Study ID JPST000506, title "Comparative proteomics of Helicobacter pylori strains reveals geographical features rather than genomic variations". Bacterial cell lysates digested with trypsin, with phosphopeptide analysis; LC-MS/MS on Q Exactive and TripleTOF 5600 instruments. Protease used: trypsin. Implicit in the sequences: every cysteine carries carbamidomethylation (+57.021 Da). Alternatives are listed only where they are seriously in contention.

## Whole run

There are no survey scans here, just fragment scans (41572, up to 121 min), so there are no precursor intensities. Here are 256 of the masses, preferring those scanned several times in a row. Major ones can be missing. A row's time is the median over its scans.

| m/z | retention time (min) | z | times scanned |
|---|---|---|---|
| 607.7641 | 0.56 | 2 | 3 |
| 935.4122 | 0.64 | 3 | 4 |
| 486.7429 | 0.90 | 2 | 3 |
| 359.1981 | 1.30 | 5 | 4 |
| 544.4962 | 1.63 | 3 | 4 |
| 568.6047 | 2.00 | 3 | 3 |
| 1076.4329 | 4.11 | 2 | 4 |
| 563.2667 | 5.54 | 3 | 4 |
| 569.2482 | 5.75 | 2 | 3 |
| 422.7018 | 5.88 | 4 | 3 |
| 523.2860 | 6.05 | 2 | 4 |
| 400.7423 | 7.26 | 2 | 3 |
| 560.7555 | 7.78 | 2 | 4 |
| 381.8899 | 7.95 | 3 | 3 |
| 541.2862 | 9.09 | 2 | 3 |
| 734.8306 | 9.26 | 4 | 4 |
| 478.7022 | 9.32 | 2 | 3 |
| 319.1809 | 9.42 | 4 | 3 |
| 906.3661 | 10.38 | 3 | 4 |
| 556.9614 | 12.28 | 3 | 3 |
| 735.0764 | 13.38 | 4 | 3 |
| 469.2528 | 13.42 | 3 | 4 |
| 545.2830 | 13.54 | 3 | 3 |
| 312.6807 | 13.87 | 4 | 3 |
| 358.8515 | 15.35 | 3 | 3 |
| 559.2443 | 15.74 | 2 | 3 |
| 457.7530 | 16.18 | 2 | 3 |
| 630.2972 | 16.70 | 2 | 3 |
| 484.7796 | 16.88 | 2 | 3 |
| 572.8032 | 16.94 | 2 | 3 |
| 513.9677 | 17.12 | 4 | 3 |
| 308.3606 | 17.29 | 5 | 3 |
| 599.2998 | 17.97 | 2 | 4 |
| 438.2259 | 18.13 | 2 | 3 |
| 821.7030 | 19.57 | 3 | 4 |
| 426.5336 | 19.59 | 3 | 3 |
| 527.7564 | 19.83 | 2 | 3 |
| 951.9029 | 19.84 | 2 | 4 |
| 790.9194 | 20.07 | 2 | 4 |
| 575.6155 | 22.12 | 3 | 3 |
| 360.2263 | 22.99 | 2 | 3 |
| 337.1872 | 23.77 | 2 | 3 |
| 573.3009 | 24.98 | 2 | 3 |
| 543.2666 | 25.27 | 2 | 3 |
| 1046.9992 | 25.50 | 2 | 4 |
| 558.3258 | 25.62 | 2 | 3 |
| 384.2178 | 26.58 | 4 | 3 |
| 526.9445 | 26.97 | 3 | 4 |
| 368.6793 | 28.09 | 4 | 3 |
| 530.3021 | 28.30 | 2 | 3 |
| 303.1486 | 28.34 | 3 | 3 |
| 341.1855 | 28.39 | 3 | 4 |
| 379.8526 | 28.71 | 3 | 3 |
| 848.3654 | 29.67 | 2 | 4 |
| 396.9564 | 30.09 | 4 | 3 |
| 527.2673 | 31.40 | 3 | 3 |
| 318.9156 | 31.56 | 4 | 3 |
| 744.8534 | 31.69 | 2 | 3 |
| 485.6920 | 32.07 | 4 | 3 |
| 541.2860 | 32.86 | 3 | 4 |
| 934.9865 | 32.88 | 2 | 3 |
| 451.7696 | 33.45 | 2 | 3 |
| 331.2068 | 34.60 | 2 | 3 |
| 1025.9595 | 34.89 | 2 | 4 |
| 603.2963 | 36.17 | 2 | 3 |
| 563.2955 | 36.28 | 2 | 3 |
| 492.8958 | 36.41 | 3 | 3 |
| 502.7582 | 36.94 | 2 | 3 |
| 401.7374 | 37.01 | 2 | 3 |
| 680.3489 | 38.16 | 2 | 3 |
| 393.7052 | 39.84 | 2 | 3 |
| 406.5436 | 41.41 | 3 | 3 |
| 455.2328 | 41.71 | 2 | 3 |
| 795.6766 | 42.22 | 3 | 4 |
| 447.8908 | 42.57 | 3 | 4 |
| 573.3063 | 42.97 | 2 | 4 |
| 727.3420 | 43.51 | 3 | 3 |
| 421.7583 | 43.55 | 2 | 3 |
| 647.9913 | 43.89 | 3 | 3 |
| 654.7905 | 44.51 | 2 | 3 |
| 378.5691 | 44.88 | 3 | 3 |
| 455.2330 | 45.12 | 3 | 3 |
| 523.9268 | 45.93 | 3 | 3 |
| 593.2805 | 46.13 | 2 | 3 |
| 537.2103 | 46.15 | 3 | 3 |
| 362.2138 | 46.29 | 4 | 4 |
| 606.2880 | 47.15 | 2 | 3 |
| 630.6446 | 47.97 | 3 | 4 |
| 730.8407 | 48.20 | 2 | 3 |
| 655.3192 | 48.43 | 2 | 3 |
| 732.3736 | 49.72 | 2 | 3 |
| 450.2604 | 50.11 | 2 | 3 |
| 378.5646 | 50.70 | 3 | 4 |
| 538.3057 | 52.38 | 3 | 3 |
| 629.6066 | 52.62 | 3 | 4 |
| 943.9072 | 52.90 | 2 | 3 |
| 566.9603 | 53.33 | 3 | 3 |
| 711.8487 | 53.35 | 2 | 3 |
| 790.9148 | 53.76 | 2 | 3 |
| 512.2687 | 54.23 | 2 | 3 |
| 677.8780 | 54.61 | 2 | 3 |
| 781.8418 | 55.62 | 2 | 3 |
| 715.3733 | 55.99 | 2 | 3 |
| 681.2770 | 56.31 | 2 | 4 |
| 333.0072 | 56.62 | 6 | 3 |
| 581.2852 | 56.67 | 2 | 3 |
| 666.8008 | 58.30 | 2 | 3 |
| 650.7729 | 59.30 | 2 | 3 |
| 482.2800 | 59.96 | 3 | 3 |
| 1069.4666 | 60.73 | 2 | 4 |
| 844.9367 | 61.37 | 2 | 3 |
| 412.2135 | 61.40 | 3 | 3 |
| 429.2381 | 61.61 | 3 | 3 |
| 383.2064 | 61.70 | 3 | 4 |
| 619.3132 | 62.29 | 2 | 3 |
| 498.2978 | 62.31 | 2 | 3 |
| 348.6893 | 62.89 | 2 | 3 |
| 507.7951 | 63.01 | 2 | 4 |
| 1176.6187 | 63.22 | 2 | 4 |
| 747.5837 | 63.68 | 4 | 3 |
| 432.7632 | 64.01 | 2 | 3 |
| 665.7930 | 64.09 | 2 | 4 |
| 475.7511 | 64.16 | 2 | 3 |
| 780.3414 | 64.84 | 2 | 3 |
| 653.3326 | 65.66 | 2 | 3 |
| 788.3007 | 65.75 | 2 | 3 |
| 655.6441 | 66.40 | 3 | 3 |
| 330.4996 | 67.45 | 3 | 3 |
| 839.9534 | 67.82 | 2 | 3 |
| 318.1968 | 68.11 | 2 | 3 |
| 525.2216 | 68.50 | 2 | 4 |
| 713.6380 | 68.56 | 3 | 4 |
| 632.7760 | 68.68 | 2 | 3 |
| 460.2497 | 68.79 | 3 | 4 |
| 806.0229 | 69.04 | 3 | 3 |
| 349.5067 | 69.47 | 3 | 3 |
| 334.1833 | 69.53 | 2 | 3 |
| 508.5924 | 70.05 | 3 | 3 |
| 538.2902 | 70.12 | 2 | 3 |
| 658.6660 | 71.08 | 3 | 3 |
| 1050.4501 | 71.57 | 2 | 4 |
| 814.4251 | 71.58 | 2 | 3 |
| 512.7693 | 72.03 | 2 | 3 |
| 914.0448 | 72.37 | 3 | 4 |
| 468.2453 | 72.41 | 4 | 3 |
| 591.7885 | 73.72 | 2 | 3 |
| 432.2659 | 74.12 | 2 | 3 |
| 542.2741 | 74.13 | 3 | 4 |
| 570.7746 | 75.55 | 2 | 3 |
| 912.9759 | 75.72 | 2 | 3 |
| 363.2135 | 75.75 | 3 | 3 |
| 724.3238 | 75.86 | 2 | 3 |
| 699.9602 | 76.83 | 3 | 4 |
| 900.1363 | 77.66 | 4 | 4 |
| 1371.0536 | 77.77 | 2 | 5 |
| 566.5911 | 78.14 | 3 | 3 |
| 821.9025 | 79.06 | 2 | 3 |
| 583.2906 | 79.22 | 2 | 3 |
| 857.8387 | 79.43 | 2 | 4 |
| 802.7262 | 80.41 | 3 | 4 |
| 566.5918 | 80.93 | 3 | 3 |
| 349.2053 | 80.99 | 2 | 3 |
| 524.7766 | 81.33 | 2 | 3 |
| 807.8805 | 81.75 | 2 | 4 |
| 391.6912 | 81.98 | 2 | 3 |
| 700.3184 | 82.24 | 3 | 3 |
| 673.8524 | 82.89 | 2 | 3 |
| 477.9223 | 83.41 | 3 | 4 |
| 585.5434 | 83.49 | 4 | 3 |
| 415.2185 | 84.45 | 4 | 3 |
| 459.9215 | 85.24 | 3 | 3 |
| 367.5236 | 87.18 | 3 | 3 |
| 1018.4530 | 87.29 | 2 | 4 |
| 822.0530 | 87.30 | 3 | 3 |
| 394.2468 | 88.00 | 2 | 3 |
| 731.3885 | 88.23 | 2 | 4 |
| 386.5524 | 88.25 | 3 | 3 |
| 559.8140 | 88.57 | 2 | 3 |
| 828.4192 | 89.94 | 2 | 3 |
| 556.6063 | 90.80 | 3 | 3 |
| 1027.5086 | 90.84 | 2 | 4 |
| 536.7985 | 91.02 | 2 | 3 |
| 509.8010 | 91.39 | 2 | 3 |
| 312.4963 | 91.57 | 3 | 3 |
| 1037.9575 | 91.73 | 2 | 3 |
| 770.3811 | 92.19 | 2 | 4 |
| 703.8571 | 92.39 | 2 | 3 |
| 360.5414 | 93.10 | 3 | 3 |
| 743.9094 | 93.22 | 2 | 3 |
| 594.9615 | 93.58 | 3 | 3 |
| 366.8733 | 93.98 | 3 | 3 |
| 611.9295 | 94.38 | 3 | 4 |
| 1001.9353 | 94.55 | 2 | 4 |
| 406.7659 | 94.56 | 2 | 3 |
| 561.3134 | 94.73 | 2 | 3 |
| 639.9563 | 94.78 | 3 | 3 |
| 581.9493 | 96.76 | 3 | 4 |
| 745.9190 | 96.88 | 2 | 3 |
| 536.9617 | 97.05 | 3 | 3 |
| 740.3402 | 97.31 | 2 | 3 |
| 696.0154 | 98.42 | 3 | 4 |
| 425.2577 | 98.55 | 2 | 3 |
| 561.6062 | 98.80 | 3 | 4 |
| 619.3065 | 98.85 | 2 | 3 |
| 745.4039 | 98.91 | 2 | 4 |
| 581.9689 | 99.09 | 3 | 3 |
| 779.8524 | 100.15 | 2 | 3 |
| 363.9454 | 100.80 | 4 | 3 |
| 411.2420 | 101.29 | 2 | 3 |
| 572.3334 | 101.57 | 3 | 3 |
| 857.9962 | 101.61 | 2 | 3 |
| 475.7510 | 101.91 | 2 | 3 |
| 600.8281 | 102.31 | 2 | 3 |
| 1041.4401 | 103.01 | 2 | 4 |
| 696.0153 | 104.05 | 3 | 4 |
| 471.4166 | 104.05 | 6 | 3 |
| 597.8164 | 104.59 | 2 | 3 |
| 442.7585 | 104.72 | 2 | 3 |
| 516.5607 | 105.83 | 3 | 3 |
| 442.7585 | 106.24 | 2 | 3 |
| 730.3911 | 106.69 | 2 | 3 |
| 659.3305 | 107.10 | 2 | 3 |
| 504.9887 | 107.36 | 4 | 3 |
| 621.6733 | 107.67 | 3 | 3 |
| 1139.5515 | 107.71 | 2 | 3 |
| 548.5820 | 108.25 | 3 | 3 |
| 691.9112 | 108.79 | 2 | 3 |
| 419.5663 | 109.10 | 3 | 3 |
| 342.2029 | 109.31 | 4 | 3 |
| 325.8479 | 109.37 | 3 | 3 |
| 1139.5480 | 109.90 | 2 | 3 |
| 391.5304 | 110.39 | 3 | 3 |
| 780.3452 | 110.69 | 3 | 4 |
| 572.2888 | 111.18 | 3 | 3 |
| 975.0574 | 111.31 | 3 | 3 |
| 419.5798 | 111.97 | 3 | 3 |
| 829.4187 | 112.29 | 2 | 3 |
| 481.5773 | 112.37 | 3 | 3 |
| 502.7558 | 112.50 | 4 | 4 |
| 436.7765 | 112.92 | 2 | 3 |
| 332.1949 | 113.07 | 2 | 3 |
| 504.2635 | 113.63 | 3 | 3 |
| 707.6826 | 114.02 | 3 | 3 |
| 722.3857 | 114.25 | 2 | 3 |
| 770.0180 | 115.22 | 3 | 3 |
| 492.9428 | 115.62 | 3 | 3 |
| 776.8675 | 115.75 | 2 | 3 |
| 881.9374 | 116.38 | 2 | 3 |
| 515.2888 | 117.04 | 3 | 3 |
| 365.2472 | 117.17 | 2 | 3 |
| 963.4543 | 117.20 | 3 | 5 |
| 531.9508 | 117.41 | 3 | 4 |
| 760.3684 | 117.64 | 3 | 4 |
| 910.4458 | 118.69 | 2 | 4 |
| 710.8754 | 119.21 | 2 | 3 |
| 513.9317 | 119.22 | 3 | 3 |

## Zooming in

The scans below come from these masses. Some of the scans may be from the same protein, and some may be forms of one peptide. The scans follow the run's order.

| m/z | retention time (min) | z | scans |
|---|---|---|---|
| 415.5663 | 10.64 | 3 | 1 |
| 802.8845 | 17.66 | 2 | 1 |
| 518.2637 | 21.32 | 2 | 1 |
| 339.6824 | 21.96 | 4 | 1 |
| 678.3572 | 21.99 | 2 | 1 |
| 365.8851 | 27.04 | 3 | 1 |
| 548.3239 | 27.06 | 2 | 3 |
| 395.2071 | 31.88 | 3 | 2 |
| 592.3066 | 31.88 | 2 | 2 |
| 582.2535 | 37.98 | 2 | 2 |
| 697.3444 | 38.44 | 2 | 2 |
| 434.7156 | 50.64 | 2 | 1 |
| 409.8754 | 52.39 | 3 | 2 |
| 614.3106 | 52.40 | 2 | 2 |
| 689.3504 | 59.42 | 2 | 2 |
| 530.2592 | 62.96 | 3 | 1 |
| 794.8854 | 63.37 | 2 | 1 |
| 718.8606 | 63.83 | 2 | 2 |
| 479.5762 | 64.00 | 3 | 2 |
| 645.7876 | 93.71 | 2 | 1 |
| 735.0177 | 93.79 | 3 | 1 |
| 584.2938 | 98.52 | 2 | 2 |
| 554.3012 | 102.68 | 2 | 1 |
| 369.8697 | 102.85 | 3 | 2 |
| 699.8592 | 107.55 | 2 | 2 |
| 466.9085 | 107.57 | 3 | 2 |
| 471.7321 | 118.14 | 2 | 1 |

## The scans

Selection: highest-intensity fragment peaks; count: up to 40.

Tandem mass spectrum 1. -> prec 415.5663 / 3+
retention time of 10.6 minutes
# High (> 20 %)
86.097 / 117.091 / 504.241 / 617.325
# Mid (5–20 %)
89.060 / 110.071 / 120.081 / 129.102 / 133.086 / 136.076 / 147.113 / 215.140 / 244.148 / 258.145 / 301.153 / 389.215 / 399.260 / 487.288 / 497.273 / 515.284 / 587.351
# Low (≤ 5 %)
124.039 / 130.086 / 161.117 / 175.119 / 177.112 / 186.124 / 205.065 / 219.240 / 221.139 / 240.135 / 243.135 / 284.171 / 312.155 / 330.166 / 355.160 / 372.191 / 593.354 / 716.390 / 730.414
Sequence: GKDTLILDNQK
Certainty: 0.99
Competing matches: n/a
Protein: Flagellar motor protein (BB413_06225, A0A024C633)
Peak identities: y1 = 147.113, y3 = 389.215, y4 = 504.241, y5 = 617.325, y6 = 730.414, b2 = 186.124, b3 = 301.153, b5 = 515.284, b5(2+) = 258.145, y1-H2O = 129.102, y1-NH3 = 130.086, y3-NH3 = 372.191, b5-H2O = 497.273, a5 = 487.288, internal-TL = 215.140, internal-DTL-H2O = 312.155, internal-DTL = 330.166, imm L/I = 86.097

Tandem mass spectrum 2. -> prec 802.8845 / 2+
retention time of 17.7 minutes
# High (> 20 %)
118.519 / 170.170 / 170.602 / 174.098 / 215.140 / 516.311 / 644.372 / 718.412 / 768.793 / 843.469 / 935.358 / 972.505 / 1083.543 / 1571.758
Sequence: LEDM(ox)QEQAQANALK
Certainty: 0.90
Competing matches: n/a
Protein: Sodium:calcium antiporter (BB468_04475, A0AB36S3F7)
Peak identities: y5 = 516.311, y6 = 644.372, y8 = 843.469, y9 = 972.505, y10-NH3 = 1083.543, a2 = 215.140

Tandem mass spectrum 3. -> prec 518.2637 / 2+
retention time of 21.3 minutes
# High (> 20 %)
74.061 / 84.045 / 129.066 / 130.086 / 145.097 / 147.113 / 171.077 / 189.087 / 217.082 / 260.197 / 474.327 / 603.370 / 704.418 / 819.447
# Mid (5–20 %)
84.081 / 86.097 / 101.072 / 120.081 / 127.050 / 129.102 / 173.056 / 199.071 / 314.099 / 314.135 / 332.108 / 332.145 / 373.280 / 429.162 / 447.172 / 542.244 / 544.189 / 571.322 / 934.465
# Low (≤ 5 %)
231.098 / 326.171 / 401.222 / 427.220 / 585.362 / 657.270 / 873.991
Sequence: TDDTETILK
Certainty: 0.99
Competing matches: n/a
Protein: phospholipase D (F7218_01090, A0A7K1NYJ6)
Peak identities: y1 = 147.113, y2 = 260.197, y3 = 373.280, y4 = 474.327, y5 = 603.370, y6 = 704.418, y7 = 819.447, y8 = 934.465, b2 = 217.082, b3 = 332.108, y1-H2O = 129.102, y1-NH3 = 130.086, y5-H2O = 585.362, y7-H2O(2+) = 401.222, b2-H2O = 199.071, b3-H2O = 314.099, b5-H2O = 544.189, a1 = 74.061, a2 = 189.087, internal-TE = 231.098, internal-TET-H2O = 314.135, internal-TET = 332.145, internal-DTET = 447.172, imm E-H2O = 84.045, imm K-NH3 = 84.081, imm L/I = 86.097

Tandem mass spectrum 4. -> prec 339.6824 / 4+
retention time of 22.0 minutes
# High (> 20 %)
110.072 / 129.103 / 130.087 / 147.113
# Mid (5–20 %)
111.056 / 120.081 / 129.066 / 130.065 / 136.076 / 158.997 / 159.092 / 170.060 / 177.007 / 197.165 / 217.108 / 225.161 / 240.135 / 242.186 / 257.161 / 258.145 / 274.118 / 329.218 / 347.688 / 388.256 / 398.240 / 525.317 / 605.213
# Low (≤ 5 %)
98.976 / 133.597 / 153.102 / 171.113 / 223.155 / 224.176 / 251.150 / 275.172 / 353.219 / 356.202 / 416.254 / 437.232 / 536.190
Sequence: KLSSNDWHIQK
Certainty: 0.99
Competing matches: n/a
Protein: Flagellar motor protein (BB413_06225, A0A024C633)
Peak identities: y1 = 147.113, y2 = 275.172, y3 = 388.256, y4 = 525.317, y5(2+) = 356.202, b2 = 242.186, b3 = 329.218, b4 = 416.254, y1-H2O = 129.103, y1-NH3 = 130.087, y2-H2O = 257.161, y2-NH3 = 258.145, y5-NH3(2+) = 347.688, b2-H2O = 224.176, b2-NH3 = 225.161, b4-H2O = 398.240, internal-HI-CO = 223.155, internal-HI = 251.150, internal-WHI = 437.232, imm H = 110.072, imm W = 159.092

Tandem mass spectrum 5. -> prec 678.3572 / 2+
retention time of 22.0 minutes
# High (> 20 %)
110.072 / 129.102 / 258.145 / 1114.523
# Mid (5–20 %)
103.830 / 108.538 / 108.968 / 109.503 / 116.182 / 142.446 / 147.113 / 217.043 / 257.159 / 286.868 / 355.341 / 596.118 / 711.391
Sequence: KLSSNDWHIQK
Certainty: 0.90
Competing matches: n/a
Protein: Flagellar motor protein (BB413_06225, A0A024C633)
Peak identities: y1 = 147.113, y5 = 711.391, y9 = 1114.523, y1-H2O = 129.102, y2-H2O = 257.159, y2-NH3 = 258.145, imm H = 110.072

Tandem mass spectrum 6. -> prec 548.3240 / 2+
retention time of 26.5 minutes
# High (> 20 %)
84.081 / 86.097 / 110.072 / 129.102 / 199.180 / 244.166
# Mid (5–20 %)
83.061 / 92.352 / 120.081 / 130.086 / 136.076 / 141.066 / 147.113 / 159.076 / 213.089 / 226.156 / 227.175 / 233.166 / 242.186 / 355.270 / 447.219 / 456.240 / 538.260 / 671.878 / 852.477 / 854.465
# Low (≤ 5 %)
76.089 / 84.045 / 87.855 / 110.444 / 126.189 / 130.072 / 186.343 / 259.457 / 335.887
Sequence: KLIVDAPDPK
Certainty: 0.99
Competing matches: n/a
Protein: Sodium:calcium antiporter (BB468_04475, A0AB36S3F7)
Peak identities: y1 = 147.113, y2 = 244.166, y4 = 456.240, y8 = 854.465, b2 = 242.186, b3 = 355.270, b8 = 852.477, y1-H2O = 129.102, y1-NH3 = 130.086, y2-H2O = 226.156, imm K-NH3 = 84.081, imm L/I = 86.097

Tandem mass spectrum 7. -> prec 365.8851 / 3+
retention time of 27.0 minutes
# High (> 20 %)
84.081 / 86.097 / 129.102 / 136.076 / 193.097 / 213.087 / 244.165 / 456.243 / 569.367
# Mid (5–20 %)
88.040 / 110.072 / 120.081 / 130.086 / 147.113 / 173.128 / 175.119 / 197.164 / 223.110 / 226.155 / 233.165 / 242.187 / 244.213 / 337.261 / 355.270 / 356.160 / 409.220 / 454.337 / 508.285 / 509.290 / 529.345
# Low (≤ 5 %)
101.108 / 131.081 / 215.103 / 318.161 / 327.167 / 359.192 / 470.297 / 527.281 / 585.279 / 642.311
The same neutral mass as scan 6, in a different charge state and at about the same time. Recurring here: that scan's b2, b3, y1, y2 and y4.
Sequence: KLIVDAPDPK
Certainty: 0.99
Competing matches: n/a
Protein: Sodium:calcium antiporter (BB468_04475, A0AB36S3F7)
Peak identities: y1 = 147.113, y2 = 244.165, y3 = 359.192, y4 = 456.243, y5 = 527.281, y6 = 642.311, b2 = 242.187, b3 = 355.270, b4 = 454.337, b5 = 569.367, y1-H2O = 129.102, y1-NH3 = 130.086, y2-H2O = 226.155, b3-H2O = 337.261, a1 = 101.108, internal-PD = 213.087, internal-VD = 215.103, imm K-NH3 = 84.081, imm L/I = 86.097, imm D = 88.040

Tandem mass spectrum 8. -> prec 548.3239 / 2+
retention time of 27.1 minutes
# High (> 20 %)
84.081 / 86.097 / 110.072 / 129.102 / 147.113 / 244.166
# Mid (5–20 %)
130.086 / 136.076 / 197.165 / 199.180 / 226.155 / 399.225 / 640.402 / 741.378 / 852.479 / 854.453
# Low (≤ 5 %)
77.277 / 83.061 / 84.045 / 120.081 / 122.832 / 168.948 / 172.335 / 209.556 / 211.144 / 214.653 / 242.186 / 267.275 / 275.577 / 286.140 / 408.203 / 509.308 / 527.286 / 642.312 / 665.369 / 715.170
Same precursor as scan 6. Shared peaks include that scan's b2, b8, y1, y2 and y8.
Sequence: KLIVDAPDPK
Certainty: 0.99
Competing matches: n/a
Protein: Sodium:calcium antiporter (BB468_04475, A0AB36S3F7)
Peak identities: y1 = 147.113, y2 = 244.166, y5 = 527.286, y6 = 642.312, y7 = 741.378, y8 = 854.453, b2 = 242.186, b6 = 640.402, b8 = 852.479, y1-H2O = 129.102, y1-NH3 = 130.086, y2-H2O = 226.155, internal-VDA = 286.140, internal-IVDA = 399.225, imm K-NH3 = 84.081, imm L/I = 86.097

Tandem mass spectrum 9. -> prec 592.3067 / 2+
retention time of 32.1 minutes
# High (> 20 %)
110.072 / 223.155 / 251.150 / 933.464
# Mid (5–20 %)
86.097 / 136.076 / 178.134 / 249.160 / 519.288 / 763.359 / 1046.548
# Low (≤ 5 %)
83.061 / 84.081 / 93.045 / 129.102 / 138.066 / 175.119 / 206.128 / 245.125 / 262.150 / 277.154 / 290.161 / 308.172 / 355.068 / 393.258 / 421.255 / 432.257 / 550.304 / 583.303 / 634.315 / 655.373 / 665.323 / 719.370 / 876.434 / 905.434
Sequence: HIGIEDSGISR
Certainty: 0.99
Competing matches: n/a
Protein: Flagellar motor protein (BB413_06225, A0A024C633)
Peak identities: y1 = 175.119, y2 = 262.150, y4 = 432.257, y5 = 519.288, y6 = 634.315, y7 = 763.359, y8 = 876.434, y9 = 933.464, y10 = 1046.548, b2 = 251.150, b3 = 308.172, b4 = 421.255, b5 = 550.304, b6 = 665.323, y2-NH3 = 245.125, b3-H2O = 290.161, a2 = 223.155, a4 = 393.258, p-H2O(2+) = 583.303, imm L/I = 86.097, imm H = 110.072

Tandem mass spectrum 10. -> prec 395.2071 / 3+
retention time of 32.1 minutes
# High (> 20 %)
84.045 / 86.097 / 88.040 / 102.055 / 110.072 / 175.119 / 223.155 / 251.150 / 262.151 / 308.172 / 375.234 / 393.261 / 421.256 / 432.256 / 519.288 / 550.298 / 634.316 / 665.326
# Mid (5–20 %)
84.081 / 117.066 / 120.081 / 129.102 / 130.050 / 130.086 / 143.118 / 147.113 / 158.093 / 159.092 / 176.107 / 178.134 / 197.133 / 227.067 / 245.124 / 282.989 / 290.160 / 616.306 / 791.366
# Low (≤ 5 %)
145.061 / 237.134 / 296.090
The same neutral mass as scan 9, in a different charge state and at about the same time. Recurring here: scan 9's b4, b5, b6, y1, y2, y4, y5 and y6.
Sequence: HIGIEDSGISR
Certainty: 0.99
Competing matches: n/a
Protein: Flagellar motor protein (BB413_06225, A0A024C633)
Peak identities: y1 = 175.119, y2 = 262.151, y3 = 375.234, y4 = 432.256, y5 = 519.288, y6 = 634.316, b2 = 251.150, b3 = 308.172, b4 = 421.256, b5 = 550.298, b6 = 665.326, y1-NH3 = 158.093, y2-NH3 = 245.124, y6-H2O = 616.306, b3-H2O = 290.160, b8-H2O = 791.366, a2 = 223.155, a4 = 393.261, internal-SG-CO = 117.066, internal-SG = 145.061, imm E-H2O = 84.045, imm L/I = 86.097, imm D = 88.040, imm E = 102.055, imm H = 110.072

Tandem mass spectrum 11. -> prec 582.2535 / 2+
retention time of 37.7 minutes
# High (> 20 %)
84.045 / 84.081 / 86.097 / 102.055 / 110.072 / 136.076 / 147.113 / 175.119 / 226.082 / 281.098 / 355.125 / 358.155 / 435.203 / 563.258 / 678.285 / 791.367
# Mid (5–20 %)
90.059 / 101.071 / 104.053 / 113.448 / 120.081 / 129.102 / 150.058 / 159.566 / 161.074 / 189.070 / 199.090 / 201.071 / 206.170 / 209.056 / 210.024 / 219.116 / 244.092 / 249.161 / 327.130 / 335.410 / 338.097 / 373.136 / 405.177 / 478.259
Sequence: ENELDQMER
Certainty: 0.99
Competing matches: n/a
Protein: Sodium:calcium antiporter (BB468_04475, A0AB36S3F7)
Peak identities: y1 = 175.119, y3 = 435.203, y4 = 563.258, y5 = 678.285, y6 = 791.367, b2 = 244.092, b3 = 373.136, b2-H2O = 226.082, b3-H2O = 355.125, a1 = 102.055, imm E-H2O = 84.045, imm L/I = 86.097, imm Q = 101.071, imm M = 104.053

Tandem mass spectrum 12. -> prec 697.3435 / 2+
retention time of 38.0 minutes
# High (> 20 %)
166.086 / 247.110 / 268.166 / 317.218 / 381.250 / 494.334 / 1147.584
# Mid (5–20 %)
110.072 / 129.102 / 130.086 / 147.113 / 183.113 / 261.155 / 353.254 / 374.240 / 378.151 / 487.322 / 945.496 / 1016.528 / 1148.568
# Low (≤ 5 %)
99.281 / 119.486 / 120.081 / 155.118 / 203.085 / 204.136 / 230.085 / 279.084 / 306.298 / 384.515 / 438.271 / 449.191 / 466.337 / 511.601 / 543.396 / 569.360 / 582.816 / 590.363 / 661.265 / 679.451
Sequence: VM(ox)MASNEQIINK
Certainty: 0.99
Competing matches: n/a
Protein: Sodium:calcium antiporter (BB468_04475, A0AB36S3F7)
Peak identities: y1 = 147.113, y2 = 261.155, y3 = 374.240, y4 = 487.322, y8 = 945.496, y9 = 1016.528, y10 = 1147.584, b2 = 247.110, b3 = 378.151, b4 = 449.191, y1-H2O = 129.102, y1-NH3 = 130.086, b2-CH4SO = 183.113

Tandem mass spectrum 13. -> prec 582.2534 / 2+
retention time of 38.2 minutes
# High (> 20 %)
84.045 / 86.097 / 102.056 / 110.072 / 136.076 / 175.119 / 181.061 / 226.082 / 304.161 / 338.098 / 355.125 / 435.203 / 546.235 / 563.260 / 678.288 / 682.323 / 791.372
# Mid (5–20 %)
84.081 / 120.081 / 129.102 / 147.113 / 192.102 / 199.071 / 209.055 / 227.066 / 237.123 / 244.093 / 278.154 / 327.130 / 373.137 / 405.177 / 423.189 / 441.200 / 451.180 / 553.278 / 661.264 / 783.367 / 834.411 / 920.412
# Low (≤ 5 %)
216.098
Same precursor as scan 11. Shared peaks include that scan's b2, b3, y1, y3, y4, y5 and y6.
Sequence: ENELDQMER
Certainty: 0.99
Competing matches: n/a
Protein: Sodium:calcium antiporter (BB468_04475, A0AB36S3F7)
Peak identities: y1 = 175.119, y2 = 304.161, y3 = 435.203, y4 = 563.260, y5 = 678.288, y6 = 791.372, y7 = 920.412, b2 = 244.093, b3 = 373.137, y4-NH3 = 546.235, y5-NH3 = 661.264, b2-H2O = 226.082, b2-NH3 = 227.066, b3-H2O = 355.125, a1 = 102.056, a2 = 216.098, imm E-H2O = 84.045, imm L/I = 86.097

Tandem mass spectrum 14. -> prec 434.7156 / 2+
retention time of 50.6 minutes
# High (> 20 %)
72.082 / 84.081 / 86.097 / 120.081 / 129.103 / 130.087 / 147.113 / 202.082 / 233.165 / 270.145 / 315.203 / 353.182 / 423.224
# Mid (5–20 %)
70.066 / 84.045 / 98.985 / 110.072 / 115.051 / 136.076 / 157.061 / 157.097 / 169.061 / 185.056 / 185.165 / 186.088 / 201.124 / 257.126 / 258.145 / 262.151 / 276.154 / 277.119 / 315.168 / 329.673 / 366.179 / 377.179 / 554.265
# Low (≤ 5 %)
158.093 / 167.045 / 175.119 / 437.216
Sequence: SNLMFEK
Certainty: 0.98
Competing matches: n/a
Protein: Sodium:calcium antiporter (BB468_04475, A0AB36S3F7)
Peak identities: y1 = 147.113, y2 = 276.154, y3 = 423.224, y4 = 554.265, b2 = 202.082, b3 = 315.168, y1-H2O = 129.103, y1-NH3 = 130.087, y2-H2O = 258.145, b2-NH3 = 185.056, imm E-H2O = 84.045, imm K-NH3 = 84.081, imm L/I = 86.097, imm F = 120.081

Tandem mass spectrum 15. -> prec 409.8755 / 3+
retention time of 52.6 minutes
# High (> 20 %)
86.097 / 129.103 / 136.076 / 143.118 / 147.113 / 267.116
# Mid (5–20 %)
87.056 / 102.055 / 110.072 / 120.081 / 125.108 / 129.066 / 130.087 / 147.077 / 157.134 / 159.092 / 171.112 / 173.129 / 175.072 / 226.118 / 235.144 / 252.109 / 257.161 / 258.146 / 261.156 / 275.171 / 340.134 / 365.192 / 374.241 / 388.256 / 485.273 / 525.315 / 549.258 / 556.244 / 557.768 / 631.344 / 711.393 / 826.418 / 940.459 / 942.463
Against scan 4, this peptide measures about 128.10 Da lighter. Recurring here: that scan's y1, y2, y3 and y4.
Sequence: LSSNDWHIQK
Certainty: 0.99
Competing matches: n/a
Protein: Flagellar motor protein (BB413_06225, A0A024C633)
Peak identities: y1 = 147.113, y2 = 275.171, y3 = 388.256, y4 = 525.315, y5 = 711.393, y6 = 826.418, y7 = 940.459, y9(2+) = 557.768, y1-H2O = 129.103, y1-NH3 = 130.087, y2-H2O = 257.161, y2-NH3 = 258.146, y9-NH3(2+) = 549.258, a2 = 173.129, internal-SS-CO = 147.077, internal-SS = 175.072, imm L/I = 86.097, imm N = 87.056, imm H = 110.072, imm W = 159.092

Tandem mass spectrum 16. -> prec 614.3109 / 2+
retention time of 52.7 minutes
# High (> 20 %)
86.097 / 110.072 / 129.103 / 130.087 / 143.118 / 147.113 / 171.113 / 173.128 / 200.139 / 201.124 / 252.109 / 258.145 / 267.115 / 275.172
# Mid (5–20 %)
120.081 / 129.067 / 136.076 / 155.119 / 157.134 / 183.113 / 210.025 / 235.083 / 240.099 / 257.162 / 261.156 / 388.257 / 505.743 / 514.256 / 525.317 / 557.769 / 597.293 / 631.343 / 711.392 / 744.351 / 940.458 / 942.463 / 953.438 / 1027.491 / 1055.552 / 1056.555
The same neutral mass as scan 15, at another charge and at about the same time. The peaks in common include scan 15's y1, y2, y3, y4, y5, y7 and y9(2+).
Sequence: LSSNDWHIQK
Certainty: 0.99
Competing matches: n/a
Protein: Flagellar motor protein (BB413_06225, A0A024C633)
Peak identities: y1 = 147.113, y2 = 275.172, y3 = 388.257, y4 = 525.317, y5 = 711.392, y7 = 940.458, y8 = 1027.491, y8(2+) = 514.256, y9(2+) = 557.769, b2 = 201.124, b8 = 953.438, y1-H2O = 129.103, y1-NH3 = 130.087, y2-H2O = 257.162, y2-NH3 = 258.145, y8-NH3(2+) = 505.743, b2-H2O = 183.113, a2 = 173.128, imm L/I = 86.097, imm H = 110.072

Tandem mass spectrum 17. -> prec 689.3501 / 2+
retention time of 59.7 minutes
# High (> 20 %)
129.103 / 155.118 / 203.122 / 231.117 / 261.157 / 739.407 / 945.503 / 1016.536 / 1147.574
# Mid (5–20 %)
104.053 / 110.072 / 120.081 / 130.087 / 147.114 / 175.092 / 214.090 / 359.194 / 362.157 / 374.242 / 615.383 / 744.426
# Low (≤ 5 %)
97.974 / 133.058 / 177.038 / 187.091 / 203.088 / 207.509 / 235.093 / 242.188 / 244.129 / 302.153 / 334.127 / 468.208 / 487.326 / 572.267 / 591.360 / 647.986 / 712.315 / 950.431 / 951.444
Relative to scan 12, the neutral mass is about 15.99 Da lighter. Shared peaks include scan 12's y1, y2, y3, y4, y8, y9 and y10. Shifted by that mass: that scan's b2 to 231.117, b3 to 362.157.
Sequence: VMMASNEQIINK
Certainty: 0.99
Competing matches: n/a
Protein: Sodium:calcium antiporter (BB468_04475, A0AB36S3F7)
Peak identities: y1 = 147.114, y2 = 261.157, y3 = 374.242, y4 = 487.326, y5 = 615.383, y6 = 744.426, y8 = 945.503, y9 = 1016.536, y10 = 1147.574, b2 = 231.117, b3 = 362.157, y1-H2O = 129.103, y1-NH3 = 130.087, y2-NH3 = 244.129, a2 = 203.122, internal-MMA = 334.127, imm M = 104.053

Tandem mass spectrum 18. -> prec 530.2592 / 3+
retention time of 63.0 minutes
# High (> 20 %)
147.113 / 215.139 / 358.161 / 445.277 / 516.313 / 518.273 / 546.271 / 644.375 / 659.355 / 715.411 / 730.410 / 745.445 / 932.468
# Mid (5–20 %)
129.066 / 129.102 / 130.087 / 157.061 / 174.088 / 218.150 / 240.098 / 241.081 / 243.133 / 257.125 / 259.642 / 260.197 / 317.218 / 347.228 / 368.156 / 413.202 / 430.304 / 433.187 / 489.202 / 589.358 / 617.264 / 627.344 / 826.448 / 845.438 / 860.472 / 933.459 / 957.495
Sequence: LEDMQEQAQANALK
Certainty: 0.99
Competing matches: n/a
Protein: Sodium:calcium antiporter (BB468_04475, A0AB36S3F7)
Peak identities: y1 = 147.113, y2 = 260.197, y4 = 445.277, y5 = 516.313, y6 = 644.375, y7 = 715.411, b2 = 243.133, b3 = 358.161, b4 = 489.202, b5 = 617.264, y1-H2O = 129.102, y1-NH3 = 130.087, y6-NH3 = 627.344, y8-NH3 = 826.448, a2 = 215.139, internal-ANA = 257.125

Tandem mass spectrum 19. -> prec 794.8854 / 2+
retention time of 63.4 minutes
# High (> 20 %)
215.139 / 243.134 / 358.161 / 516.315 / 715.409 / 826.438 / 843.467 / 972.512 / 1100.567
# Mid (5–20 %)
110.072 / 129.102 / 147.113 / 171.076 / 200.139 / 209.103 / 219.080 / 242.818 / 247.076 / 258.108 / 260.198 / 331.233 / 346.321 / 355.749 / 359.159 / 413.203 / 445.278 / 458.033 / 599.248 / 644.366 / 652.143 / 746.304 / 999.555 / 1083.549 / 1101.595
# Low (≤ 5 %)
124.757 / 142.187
The same neutral mass as scan 18, in a different charge state and at about the same time. Recurring here: scan 18's b2, b3, y1, y2, y4, y5, y6 and y7.
Sequence: LEDMQEQAQANALK
Certainty: 0.99
Competing matches: n/a
Protein: Sodium:calcium antiporter (BB468_04475, A0AB36S3F7)
Peak identities: y1 = 147.113, y2 = 260.198, y3 = 331.233, y4 = 445.278, y5 = 516.315, y6 = 644.366, y7 = 715.409, y8 = 843.467, y9 = 972.512, y10 = 1100.567, b2 = 243.134, b3 = 358.161, b6 = 746.304, y1-H2O = 129.102, y8-NH3 = 826.438, y10-NH3 = 1083.549, b5-H2O = 599.248, a2 = 215.139, internal-DM-CO = 219.080, internal-DM = 247.076, internal-QE = 258.108

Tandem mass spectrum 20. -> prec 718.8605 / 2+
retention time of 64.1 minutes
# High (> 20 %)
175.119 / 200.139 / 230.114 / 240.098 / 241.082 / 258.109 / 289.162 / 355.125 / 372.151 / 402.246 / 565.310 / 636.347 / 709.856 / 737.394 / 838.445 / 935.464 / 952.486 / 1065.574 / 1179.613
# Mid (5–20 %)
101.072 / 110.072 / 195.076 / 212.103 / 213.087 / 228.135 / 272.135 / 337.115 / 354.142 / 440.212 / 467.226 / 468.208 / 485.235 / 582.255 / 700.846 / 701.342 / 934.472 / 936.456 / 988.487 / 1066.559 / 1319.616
Sequence: QENLNTTAYINR
Certainty: 0.99
Competing matches: n/a
Protein: Sodium:calcium antiporter (BB468_04475, A0AB36S3F7)
Peak identities: y1 = 175.119, y2 = 289.162, y3 = 402.246, y4 = 565.310, y5 = 636.347, y6 = 737.394, y7 = 838.445, y8 = 952.486, y9 = 1065.574, y10 = 1179.613, b2 = 258.109, b3 = 372.151, b4 = 485.235, y2-NH3 = 272.135, y8-H2O = 934.472, y8-NH3 = 935.464, b2-H2O = 240.098, b2-NH3 = 241.082, b3-H2O = 354.142, b3-NH3 = 355.125, b4-H2O = 467.226, b4-NH3 = 468.208, b5-NH3 = 582.255, a1 = 101.072, a2 = 230.114, p-H2O(2+) = 709.856, internal-NL-CO = 200.139, internal-NL = 228.135

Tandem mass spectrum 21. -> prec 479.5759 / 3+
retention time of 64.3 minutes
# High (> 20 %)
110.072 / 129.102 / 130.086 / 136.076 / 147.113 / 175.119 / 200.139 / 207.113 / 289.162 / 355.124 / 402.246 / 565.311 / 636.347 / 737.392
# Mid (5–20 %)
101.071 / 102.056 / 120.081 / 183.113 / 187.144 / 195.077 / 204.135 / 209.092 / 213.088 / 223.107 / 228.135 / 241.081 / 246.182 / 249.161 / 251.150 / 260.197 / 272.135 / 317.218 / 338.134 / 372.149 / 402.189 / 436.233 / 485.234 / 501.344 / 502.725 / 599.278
Same neutral mass as scan 20, in a different charge state and at about the same time. Recurring here: scan 20's b3, b4, y1, y2, y3, y4, y5 and y6.
Sequence: QENLNTTAYINR
Certainty: 0.99
Competing matches: n/a
Protein: Sodium:calcium antiporter (BB468_04475, A0AB36S3F7)
Peak identities: y1 = 175.119, y2 = 289.162, y3 = 402.246, y4 = 565.311, y5 = 636.347, y6 = 737.392, b3 = 372.149, b4 = 485.234, b5 = 599.278, y2-NH3 = 272.135, b2-NH3 = 241.081, b3-NH3 = 355.124, a1 = 101.071, internal-NL-CO = 200.139, internal-NL = 228.135, imm E = 102.056, imm Y = 136.076

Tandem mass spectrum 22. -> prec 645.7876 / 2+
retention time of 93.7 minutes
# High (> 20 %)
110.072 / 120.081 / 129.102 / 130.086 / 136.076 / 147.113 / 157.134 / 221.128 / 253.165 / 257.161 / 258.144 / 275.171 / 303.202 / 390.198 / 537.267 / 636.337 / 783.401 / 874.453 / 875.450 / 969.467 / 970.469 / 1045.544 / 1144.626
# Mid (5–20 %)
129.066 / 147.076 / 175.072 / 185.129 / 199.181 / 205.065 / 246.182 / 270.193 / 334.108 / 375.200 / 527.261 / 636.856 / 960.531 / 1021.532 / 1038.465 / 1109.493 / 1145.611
Sequence: SSM(ox)GEFVFDQK
Certainty: 0.99
Competing matches: n/a
Protein: Flagellar motor protein (BB413_06225, A0A024C633)
Peak identities: y1 = 147.113, y2 = 275.171, y3 = 390.198, y4 = 537.267, y5 = 636.337, y6 = 783.401, y8 = 969.467, b2 = 175.072, y1-H2O = 129.102, y1-NH3 = 130.086, y2-H2O = 257.161, y2-NH3 = 258.144, a2 = 147.076, internal-M(ox)G = 205.065, internal-M(ox)GE = 334.108, imm F = 120.081

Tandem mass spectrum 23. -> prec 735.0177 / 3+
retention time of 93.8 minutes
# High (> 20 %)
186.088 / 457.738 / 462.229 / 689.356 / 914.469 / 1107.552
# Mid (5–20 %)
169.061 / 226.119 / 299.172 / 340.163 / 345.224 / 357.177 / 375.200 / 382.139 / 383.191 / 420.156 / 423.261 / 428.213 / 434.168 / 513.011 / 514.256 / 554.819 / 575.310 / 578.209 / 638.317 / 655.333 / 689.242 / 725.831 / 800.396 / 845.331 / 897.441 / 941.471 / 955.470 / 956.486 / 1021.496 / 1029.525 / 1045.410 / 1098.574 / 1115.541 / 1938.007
Sequence: ANLENLTNAM(ox)SNPQNLSNNK
Certainty: 0.50
Competing matches: ANIENLTNAM(ox)SNPQNLSNNK - 0.50
The sequence fits with Ile and with Leu.
Protein: Sodium:calcium antiporter (BB468_04475, A0AB36S3F7)
Peak identities, taking the likeliest candidate: y3 = 375.200, y4 = 462.229, y5 = 575.310, y6 = 689.356, y8 = 914.469, y8(2+) = 457.738, y10 = 1115.541, b2 = 186.088, b3 = 299.172, b4 = 428.213, b6 = 655.333, b9 = 941.471, y7-NH3 = 800.396, y8-NH3 = 897.441, b2-NH3 = 169.061, b6-NH3 = 638.317, internal-PQ = 226.119, internal-NPQ = 340.163, internal-NLE = 357.177, internal-NAM(ox)S = 420.156, internal-TNAM(ox) = 434.168

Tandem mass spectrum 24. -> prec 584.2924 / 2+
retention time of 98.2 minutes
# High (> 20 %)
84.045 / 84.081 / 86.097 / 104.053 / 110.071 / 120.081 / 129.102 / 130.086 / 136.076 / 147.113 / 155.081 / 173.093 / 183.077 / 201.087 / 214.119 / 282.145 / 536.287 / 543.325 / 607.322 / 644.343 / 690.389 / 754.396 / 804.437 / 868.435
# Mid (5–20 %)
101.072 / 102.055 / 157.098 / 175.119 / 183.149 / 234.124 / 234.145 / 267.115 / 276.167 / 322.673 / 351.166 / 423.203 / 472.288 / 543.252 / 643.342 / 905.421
Sequence: EAVNFALM(ox)TR
Certainty: 0.99
Competing matches: n/a
Protein: Sodium:calcium antiporter (BB468_04475, A0AB36S3F7)
Peak identities: y1 = 175.119, y2 = 276.167, y3 = 423.203, y4 = 536.287, y5 = 607.322, y6 = 754.396, y7 = 868.435, b2 = 201.087, y4-CH4SO = 472.288, y5-CH4SO = 543.325, y6-CH4SO = 690.389, y7-CH4SO = 804.437, b2-H2O = 183.077, b3-H2O = 282.145, b5-H2O = 543.252, a1 = 102.055, a2 = 173.093, internal-VN = 214.119, imm E-H2O = 84.045, imm L/I = 86.097, imm M = 104.053, imm F = 120.081

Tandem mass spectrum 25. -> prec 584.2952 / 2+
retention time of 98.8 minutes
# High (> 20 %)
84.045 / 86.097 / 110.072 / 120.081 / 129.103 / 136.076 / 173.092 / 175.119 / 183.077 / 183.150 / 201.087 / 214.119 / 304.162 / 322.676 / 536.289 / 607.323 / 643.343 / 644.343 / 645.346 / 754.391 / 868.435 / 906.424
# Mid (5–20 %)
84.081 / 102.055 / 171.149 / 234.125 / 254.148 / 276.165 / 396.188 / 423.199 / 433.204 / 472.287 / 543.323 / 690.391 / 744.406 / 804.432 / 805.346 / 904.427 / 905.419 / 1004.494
The same precursor as scan 24. Shared peaks include that scan's b2, y1, y2, y3, y4, y5, y6 and y7.
Sequence: EAVNFALM(ox)TR
Certainty: 0.99
Competing matches: n/a
Protein: Sodium:calcium antiporter (BB468_04475, A0AB36S3F7)
Peak identities: y1 = 175.119, y2 = 276.165, y3 = 423.199, y4 = 536.289, y5 = 607.323, y5(2+) = 304.162, y6 = 754.391, y7 = 868.435, b2 = 201.087, y4-CH4SO = 472.287, y5-CH4SO = 543.323, y6-CH4SO = 690.391, y7-CH4SO = 804.432, b2-H2O = 183.077, b4-H2O = 396.188, a1 = 102.055, a2 = 173.092, imm E-H2O = 84.045, imm L/I = 86.097, imm F = 120.081

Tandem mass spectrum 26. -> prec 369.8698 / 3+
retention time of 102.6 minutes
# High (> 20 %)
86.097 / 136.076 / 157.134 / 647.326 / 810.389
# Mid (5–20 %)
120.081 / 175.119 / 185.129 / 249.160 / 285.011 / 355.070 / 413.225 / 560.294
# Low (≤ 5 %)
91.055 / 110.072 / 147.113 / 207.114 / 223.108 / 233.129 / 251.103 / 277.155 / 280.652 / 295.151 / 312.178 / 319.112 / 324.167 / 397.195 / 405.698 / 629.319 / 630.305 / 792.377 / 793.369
Sequence: IAIYSFTHR
Certainty: 0.99
Competing matches: n/a
Protein: phospholipase D (F7218_01090, A0A7K1NYJ6)
Peak identities: y1 = 175.119, y2 = 312.178, y3 = 413.225, y3(2+) = 207.114, y4 = 560.294, y4(2+) = 280.652, y5 = 647.326, y5(2+) = 324.167, y6 = 810.389, y6(2+) = 405.698, b2 = 185.129, y2-NH3 = 295.151, y5-H2O = 629.319, y5-NH3 = 630.305, y6-H2O = 792.377, y6-NH3 = 793.369, a2 = 157.134, internal-YS-CO = 223.108, internal-IY-CO = 249.160, internal-YS = 251.103, internal-IY = 277.155, imm L/I = 86.097, imm H = 110.072, imm F = 120.081, imm Y = 136.076

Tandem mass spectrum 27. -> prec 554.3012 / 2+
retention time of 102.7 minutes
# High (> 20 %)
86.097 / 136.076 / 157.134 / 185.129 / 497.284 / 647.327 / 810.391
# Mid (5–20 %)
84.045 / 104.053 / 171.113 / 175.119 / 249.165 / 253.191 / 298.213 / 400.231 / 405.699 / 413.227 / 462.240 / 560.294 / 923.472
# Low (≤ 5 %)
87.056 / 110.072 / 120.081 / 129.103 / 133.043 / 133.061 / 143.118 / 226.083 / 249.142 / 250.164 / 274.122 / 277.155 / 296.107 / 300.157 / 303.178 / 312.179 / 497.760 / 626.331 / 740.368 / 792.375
The same neutral mass as scan 26, at another charge and at about the same time. The peaks in common include scan 26's b2, y1, y2, y3, y4, y5, y6 and y6(2+).
Sequence: IAIYSFTHR
Certainty: 0.99
Competing matches: n/a
Protein: phospholipase D (F7218_01090, A0A7K1NYJ6)
Peak identities: y1 = 175.119, y2 = 312.179, y3 = 413.227, y4 = 560.294, y5 = 647.327, y6 = 810.391, y6(2+) = 405.699, y7 = 923.472, y7(2+) = 462.240, y8(2+) = 497.760, b2 = 185.129, b3 = 298.213, y6-H2O = 792.375, a2 = 157.134, internal-IY = 277.155, imm L/I = 86.097, imm H = 110.072, imm F = 120.081, imm Y = 136.076
Probable co-eluting peptide: VALCYGQMNEPPGAR (3+), giving b2 = 171.113, y3 = 303.178, y4 = 400.231, y5 = 497.284, y6 = 626.331, y7 = 740.368

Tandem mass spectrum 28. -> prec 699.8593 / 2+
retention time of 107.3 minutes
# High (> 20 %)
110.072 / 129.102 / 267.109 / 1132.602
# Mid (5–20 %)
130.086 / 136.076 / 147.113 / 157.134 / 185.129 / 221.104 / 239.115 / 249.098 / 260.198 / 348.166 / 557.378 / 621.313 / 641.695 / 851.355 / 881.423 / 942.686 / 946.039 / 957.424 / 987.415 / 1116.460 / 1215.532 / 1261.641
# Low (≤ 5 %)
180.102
Sequence: HEVSSVIEEELK
Certainty: 0.90
Competing matches: n/a
Protein: Sodium:calcium antiporter (BB468_04475, A0AB36S3F7)
Peak identities: y1 = 147.113, y2 = 260.198, y10 = 1132.602, y11 = 1261.641, b2 = 267.109, b8 = 881.423, y1-H2O = 129.102, y1-NH3 = 130.086, b2-H2O = 249.098, b3-H2O = 348.166, a2 = 239.115, imm H = 110.072

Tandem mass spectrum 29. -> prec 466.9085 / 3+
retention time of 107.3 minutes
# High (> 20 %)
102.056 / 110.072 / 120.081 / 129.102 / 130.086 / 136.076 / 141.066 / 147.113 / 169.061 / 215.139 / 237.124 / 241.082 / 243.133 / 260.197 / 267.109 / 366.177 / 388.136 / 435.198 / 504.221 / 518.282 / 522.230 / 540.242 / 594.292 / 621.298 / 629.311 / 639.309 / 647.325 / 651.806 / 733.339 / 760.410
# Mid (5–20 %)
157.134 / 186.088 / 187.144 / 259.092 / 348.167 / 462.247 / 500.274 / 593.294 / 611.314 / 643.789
Same neutral mass as scan 28, at another charge and at about the same time. The peaks in common include that scan's b2, y1 and y2.
Sequence: HEVSSVIEEELK
Certainty: 0.99
Competing matches: n/a
Protein: Sodium:calcium antiporter (BB468_04475, A0AB36S3F7)
Peak identities: y1 = 147.113, y2 = 260.197, y4 = 518.282, y5 = 647.325, y6 = 760.410, b2 = 267.109, b3 = 366.177, b5 = 540.242, b6 = 639.309, y1-H2O = 129.102, y1-NH3 = 130.086, y4-H2O = 500.274, y5-H2O = 629.311, b3-H2O = 348.167, b4-H2O = 435.198, b5-H2O = 522.230, b6-H2O = 621.298, a6 = 611.314, internal-IE-CO = 215.139, internal-EE-H2O = 241.082, internal-IE = 243.133, internal-EE = 259.092, internal-EEE = 388.136, imm E = 102.056, imm H = 110.072

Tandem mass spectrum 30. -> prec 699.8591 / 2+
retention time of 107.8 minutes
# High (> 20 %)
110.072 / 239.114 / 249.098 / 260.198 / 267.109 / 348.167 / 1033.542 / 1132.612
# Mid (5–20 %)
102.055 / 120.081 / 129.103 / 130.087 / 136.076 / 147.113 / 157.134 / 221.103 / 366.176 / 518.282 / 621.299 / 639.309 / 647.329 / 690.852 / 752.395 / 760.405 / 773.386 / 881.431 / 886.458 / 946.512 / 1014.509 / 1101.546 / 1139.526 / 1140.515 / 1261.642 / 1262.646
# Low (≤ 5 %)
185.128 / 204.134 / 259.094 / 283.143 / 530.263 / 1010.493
Same neutral mass as scan 29, at another charge and at about the same time. Recurring here: that scan's b2, b3, b6, y1, y2, y4, y5 and y6.
Sequence: HEVSSVIEEELK
Certainty: 0.99
Competing matches: n/a
Protein: Sodium:calcium antiporter (BB468_04475, A0AB36S3F7)
Peak identities: y1 = 147.113, y2 = 260.198, y4 = 518.282, y5 = 647.329, y6 = 760.405, y8 = 946.512, y9 = 1033.542, y10 = 1132.612, y11 = 1261.642, b2 = 267.109, b3 = 366.176, b6 = 639.309, b7 = 752.395, b8 = 881.431, b9 = 1010.493, b10 = 1139.526, y1-H2O = 129.103, y1-NH3 = 130.087, b2-H2O = 249.098, b3-H2O = 348.167, b6-H2O = 621.299, a2 = 239.114, p-H2O(2+) = 690.852, internal-EE = 259.094, imm E = 102.055, imm H = 110.072, y11+i = 1262.646

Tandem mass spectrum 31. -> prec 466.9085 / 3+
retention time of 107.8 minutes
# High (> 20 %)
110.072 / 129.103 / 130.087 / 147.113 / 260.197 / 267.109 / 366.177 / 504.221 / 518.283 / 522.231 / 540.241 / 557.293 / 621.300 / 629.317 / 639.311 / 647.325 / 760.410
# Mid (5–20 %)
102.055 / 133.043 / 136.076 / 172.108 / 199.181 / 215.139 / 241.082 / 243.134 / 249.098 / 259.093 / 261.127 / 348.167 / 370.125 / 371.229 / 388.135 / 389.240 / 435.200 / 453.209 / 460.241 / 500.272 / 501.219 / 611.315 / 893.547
Same precursor as scan 29. The peaks in common include that scan's b3, b5, b6, y1, y2, y4, y5 and y6.
Sequence: HEVSSVIEEELK
Certainty: 0.99
Competing matches: n/a
Protein: Sodium:calcium antiporter (BB468_04475, A0AB36S3F7)
Peak identities: y1 = 147.113, y2 = 260.197, y3 = 389.240, y4 = 518.283, y5 = 647.325, y6 = 760.410, b2 = 267.109, b3 = 366.177, b4 = 453.209, b5 = 540.241, b6 = 639.311, y1-H2O = 129.103, y1-NH3 = 130.087, y3-H2O = 371.229, y4-H2O = 500.272, y5-H2O = 629.317, b2-H2O = 249.098, b3-H2O = 348.167, b4-H2O = 435.200, b5-H2O = 522.231, b6-H2O = 621.300, a6 = 611.315, internal-IE-CO = 215.139, internal-EE-H2O = 241.082, internal-IE = 243.134, internal-EE = 259.093, internal-EEE-H2O = 370.125, internal-EEE = 388.135, internal-IEEE = 501.219, imm E = 102.055, imm H = 110.072

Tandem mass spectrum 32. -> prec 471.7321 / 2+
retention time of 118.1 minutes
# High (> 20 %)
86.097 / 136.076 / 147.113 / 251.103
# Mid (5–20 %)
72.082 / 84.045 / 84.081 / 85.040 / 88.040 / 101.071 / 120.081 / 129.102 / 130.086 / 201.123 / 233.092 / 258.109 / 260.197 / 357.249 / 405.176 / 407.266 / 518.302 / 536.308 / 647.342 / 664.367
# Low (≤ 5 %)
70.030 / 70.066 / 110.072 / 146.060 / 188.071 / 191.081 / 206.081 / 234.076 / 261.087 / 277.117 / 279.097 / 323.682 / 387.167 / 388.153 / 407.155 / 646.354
Sequence: DYQEFLK
Certainty: 0.99
Competing matches: n/a
Protein: Sodium:calcium antiporter (BB468_04475, A0AB36S3F7)
Peak identities: y1 = 147.113, y2 = 260.197, y3 = 407.266, y4 = 536.308, y5 = 664.367, b2 = 279.097, b3 = 407.155, y1-H2O = 129.102, y1-NH3 = 130.086, y4-H2O = 518.302, y5-H2O = 646.354, y5-NH3 = 647.342, y5-H2O(2+) = 323.682, b2-H2O = 261.087, a1 = 88.040, a2 = 251.103, internal-QE = 258.109, internal-EF = 277.117, internal-QEF-H2O = 387.167, internal-QEF = 405.176, imm E-H2O = 84.045, imm K-NH3 = 84.081, imm L/I = 86.097, imm Q = 101.071, imm F = 120.081, imm Y = 136.076

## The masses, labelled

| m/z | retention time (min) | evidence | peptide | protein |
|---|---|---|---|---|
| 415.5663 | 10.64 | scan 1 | GKDTLILDNQK | Flagellar motor protein (A0A024C633) |
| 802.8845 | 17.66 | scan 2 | LEDM(ox)QEQAQANALK | Sodium:calcium antiporter (A0AB36S3F7) |
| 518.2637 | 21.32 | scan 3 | TDDTETILK | phospholipase D (A0A7K1NYJ6) |
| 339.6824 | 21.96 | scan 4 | KLSSNDWHIQK | Flagellar motor protein (A0A024C633) |
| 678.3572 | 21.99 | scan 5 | KLSSNDWHIQK | Flagellar motor protein (A0A024C633) |
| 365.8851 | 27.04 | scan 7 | KLIVDAPDPK | Sodium:calcium antiporter (A0AB36S3F7) |
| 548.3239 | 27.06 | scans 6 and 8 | KLIVDAPDPK | Sodium:calcium antiporter (A0AB36S3F7) |
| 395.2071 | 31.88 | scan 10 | HIGIEDSGISR | Flagellar motor protein (A0A024C633) |
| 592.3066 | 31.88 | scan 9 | HIGIEDSGISR | Flagellar motor protein (A0A024C633) |
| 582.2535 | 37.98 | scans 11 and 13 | ENELDQMER | Sodium:calcium antiporter (A0AB36S3F7) |
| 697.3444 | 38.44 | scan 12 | VM(ox)MASNEQIINK | Sodium:calcium antiporter (A0AB36S3F7) |
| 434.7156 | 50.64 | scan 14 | SNLMFEK | Sodium:calcium antiporter (A0AB36S3F7) |
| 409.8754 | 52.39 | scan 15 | LSSNDWHIQK | Flagellar motor protein (A0A024C633) |
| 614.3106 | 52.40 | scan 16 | LSSNDWHIQK | Flagellar motor protein (A0A024C633) |
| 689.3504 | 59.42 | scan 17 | VMMASNEQIINK | Sodium:calcium antiporter (A0AB36S3F7) |
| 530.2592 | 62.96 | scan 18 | LEDMQEQAQANALK | Sodium:calcium antiporter (A0AB36S3F7) |
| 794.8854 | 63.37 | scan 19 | LEDMQEQAQANALK | Sodium:calcium antiporter (A0AB36S3F7) |
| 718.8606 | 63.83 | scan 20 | QENLNTTAYINR | Sodium:calcium antiporter (A0AB36S3F7) |
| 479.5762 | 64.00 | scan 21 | QENLNTTAYINR | Sodium:calcium antiporter (A0AB36S3F7) |
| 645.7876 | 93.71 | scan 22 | SSM(ox)GEFVFDQK | Flagellar motor protein (A0A024C633) |
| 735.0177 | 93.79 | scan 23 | ANLENLTNAM(ox)SNPQNLSNNK (I or L uncertain) | Sodium:calcium antiporter (A0AB36S3F7) |
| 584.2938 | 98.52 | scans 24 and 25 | EAVNFALM(ox)TR | Sodium:calcium antiporter (A0AB36S3F7) |
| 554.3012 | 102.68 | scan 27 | IAIYSFTHR | phospholipase D (A0A7K1NYJ6) |
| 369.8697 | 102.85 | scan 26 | IAIYSFTHR | phospholipase D (A0A7K1NYJ6) |
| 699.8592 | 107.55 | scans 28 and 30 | HEVSSVIEEELK | Sodium:calcium antiporter (A0AB36S3F7) |
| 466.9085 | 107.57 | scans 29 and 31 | HEVSSVIEEELK | Sodium:calcium antiporter (A0AB36S3F7) |
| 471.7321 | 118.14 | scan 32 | DYQEFLK | Sodium:calcium antiporter (A0AB36S3F7) |

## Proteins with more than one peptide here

- Scans 1, 4, 5, 9, 10, 15, 16 and 22: 5 peptides of Flagellar motor protein (BB413_06225, A0A024C633). These scans cover residues 28-38, 105-115, 139-149 and 177-187 of its 195 residues.
- Scans 2, 6, 7, 8, 11, 12, 13, 14, 17, 18, 19, 20, 21, 23, 24, 25, 28, 29, 30, 31 and 32: 10 peptides of Sodium:calcium antiporter (BB468_04475, A0AB36S3F7). These scans cover residues 104-127, 130-139, 178-197, 208-230, 317-328 and 342-365 of its 522 residues.
- Scans 3, 26 and 27: 2 peptides of phospholipase D (F7218_01090, A0A7K1NYJ6). These scans cover residues 54-62 and 157-165 of its 180 residues.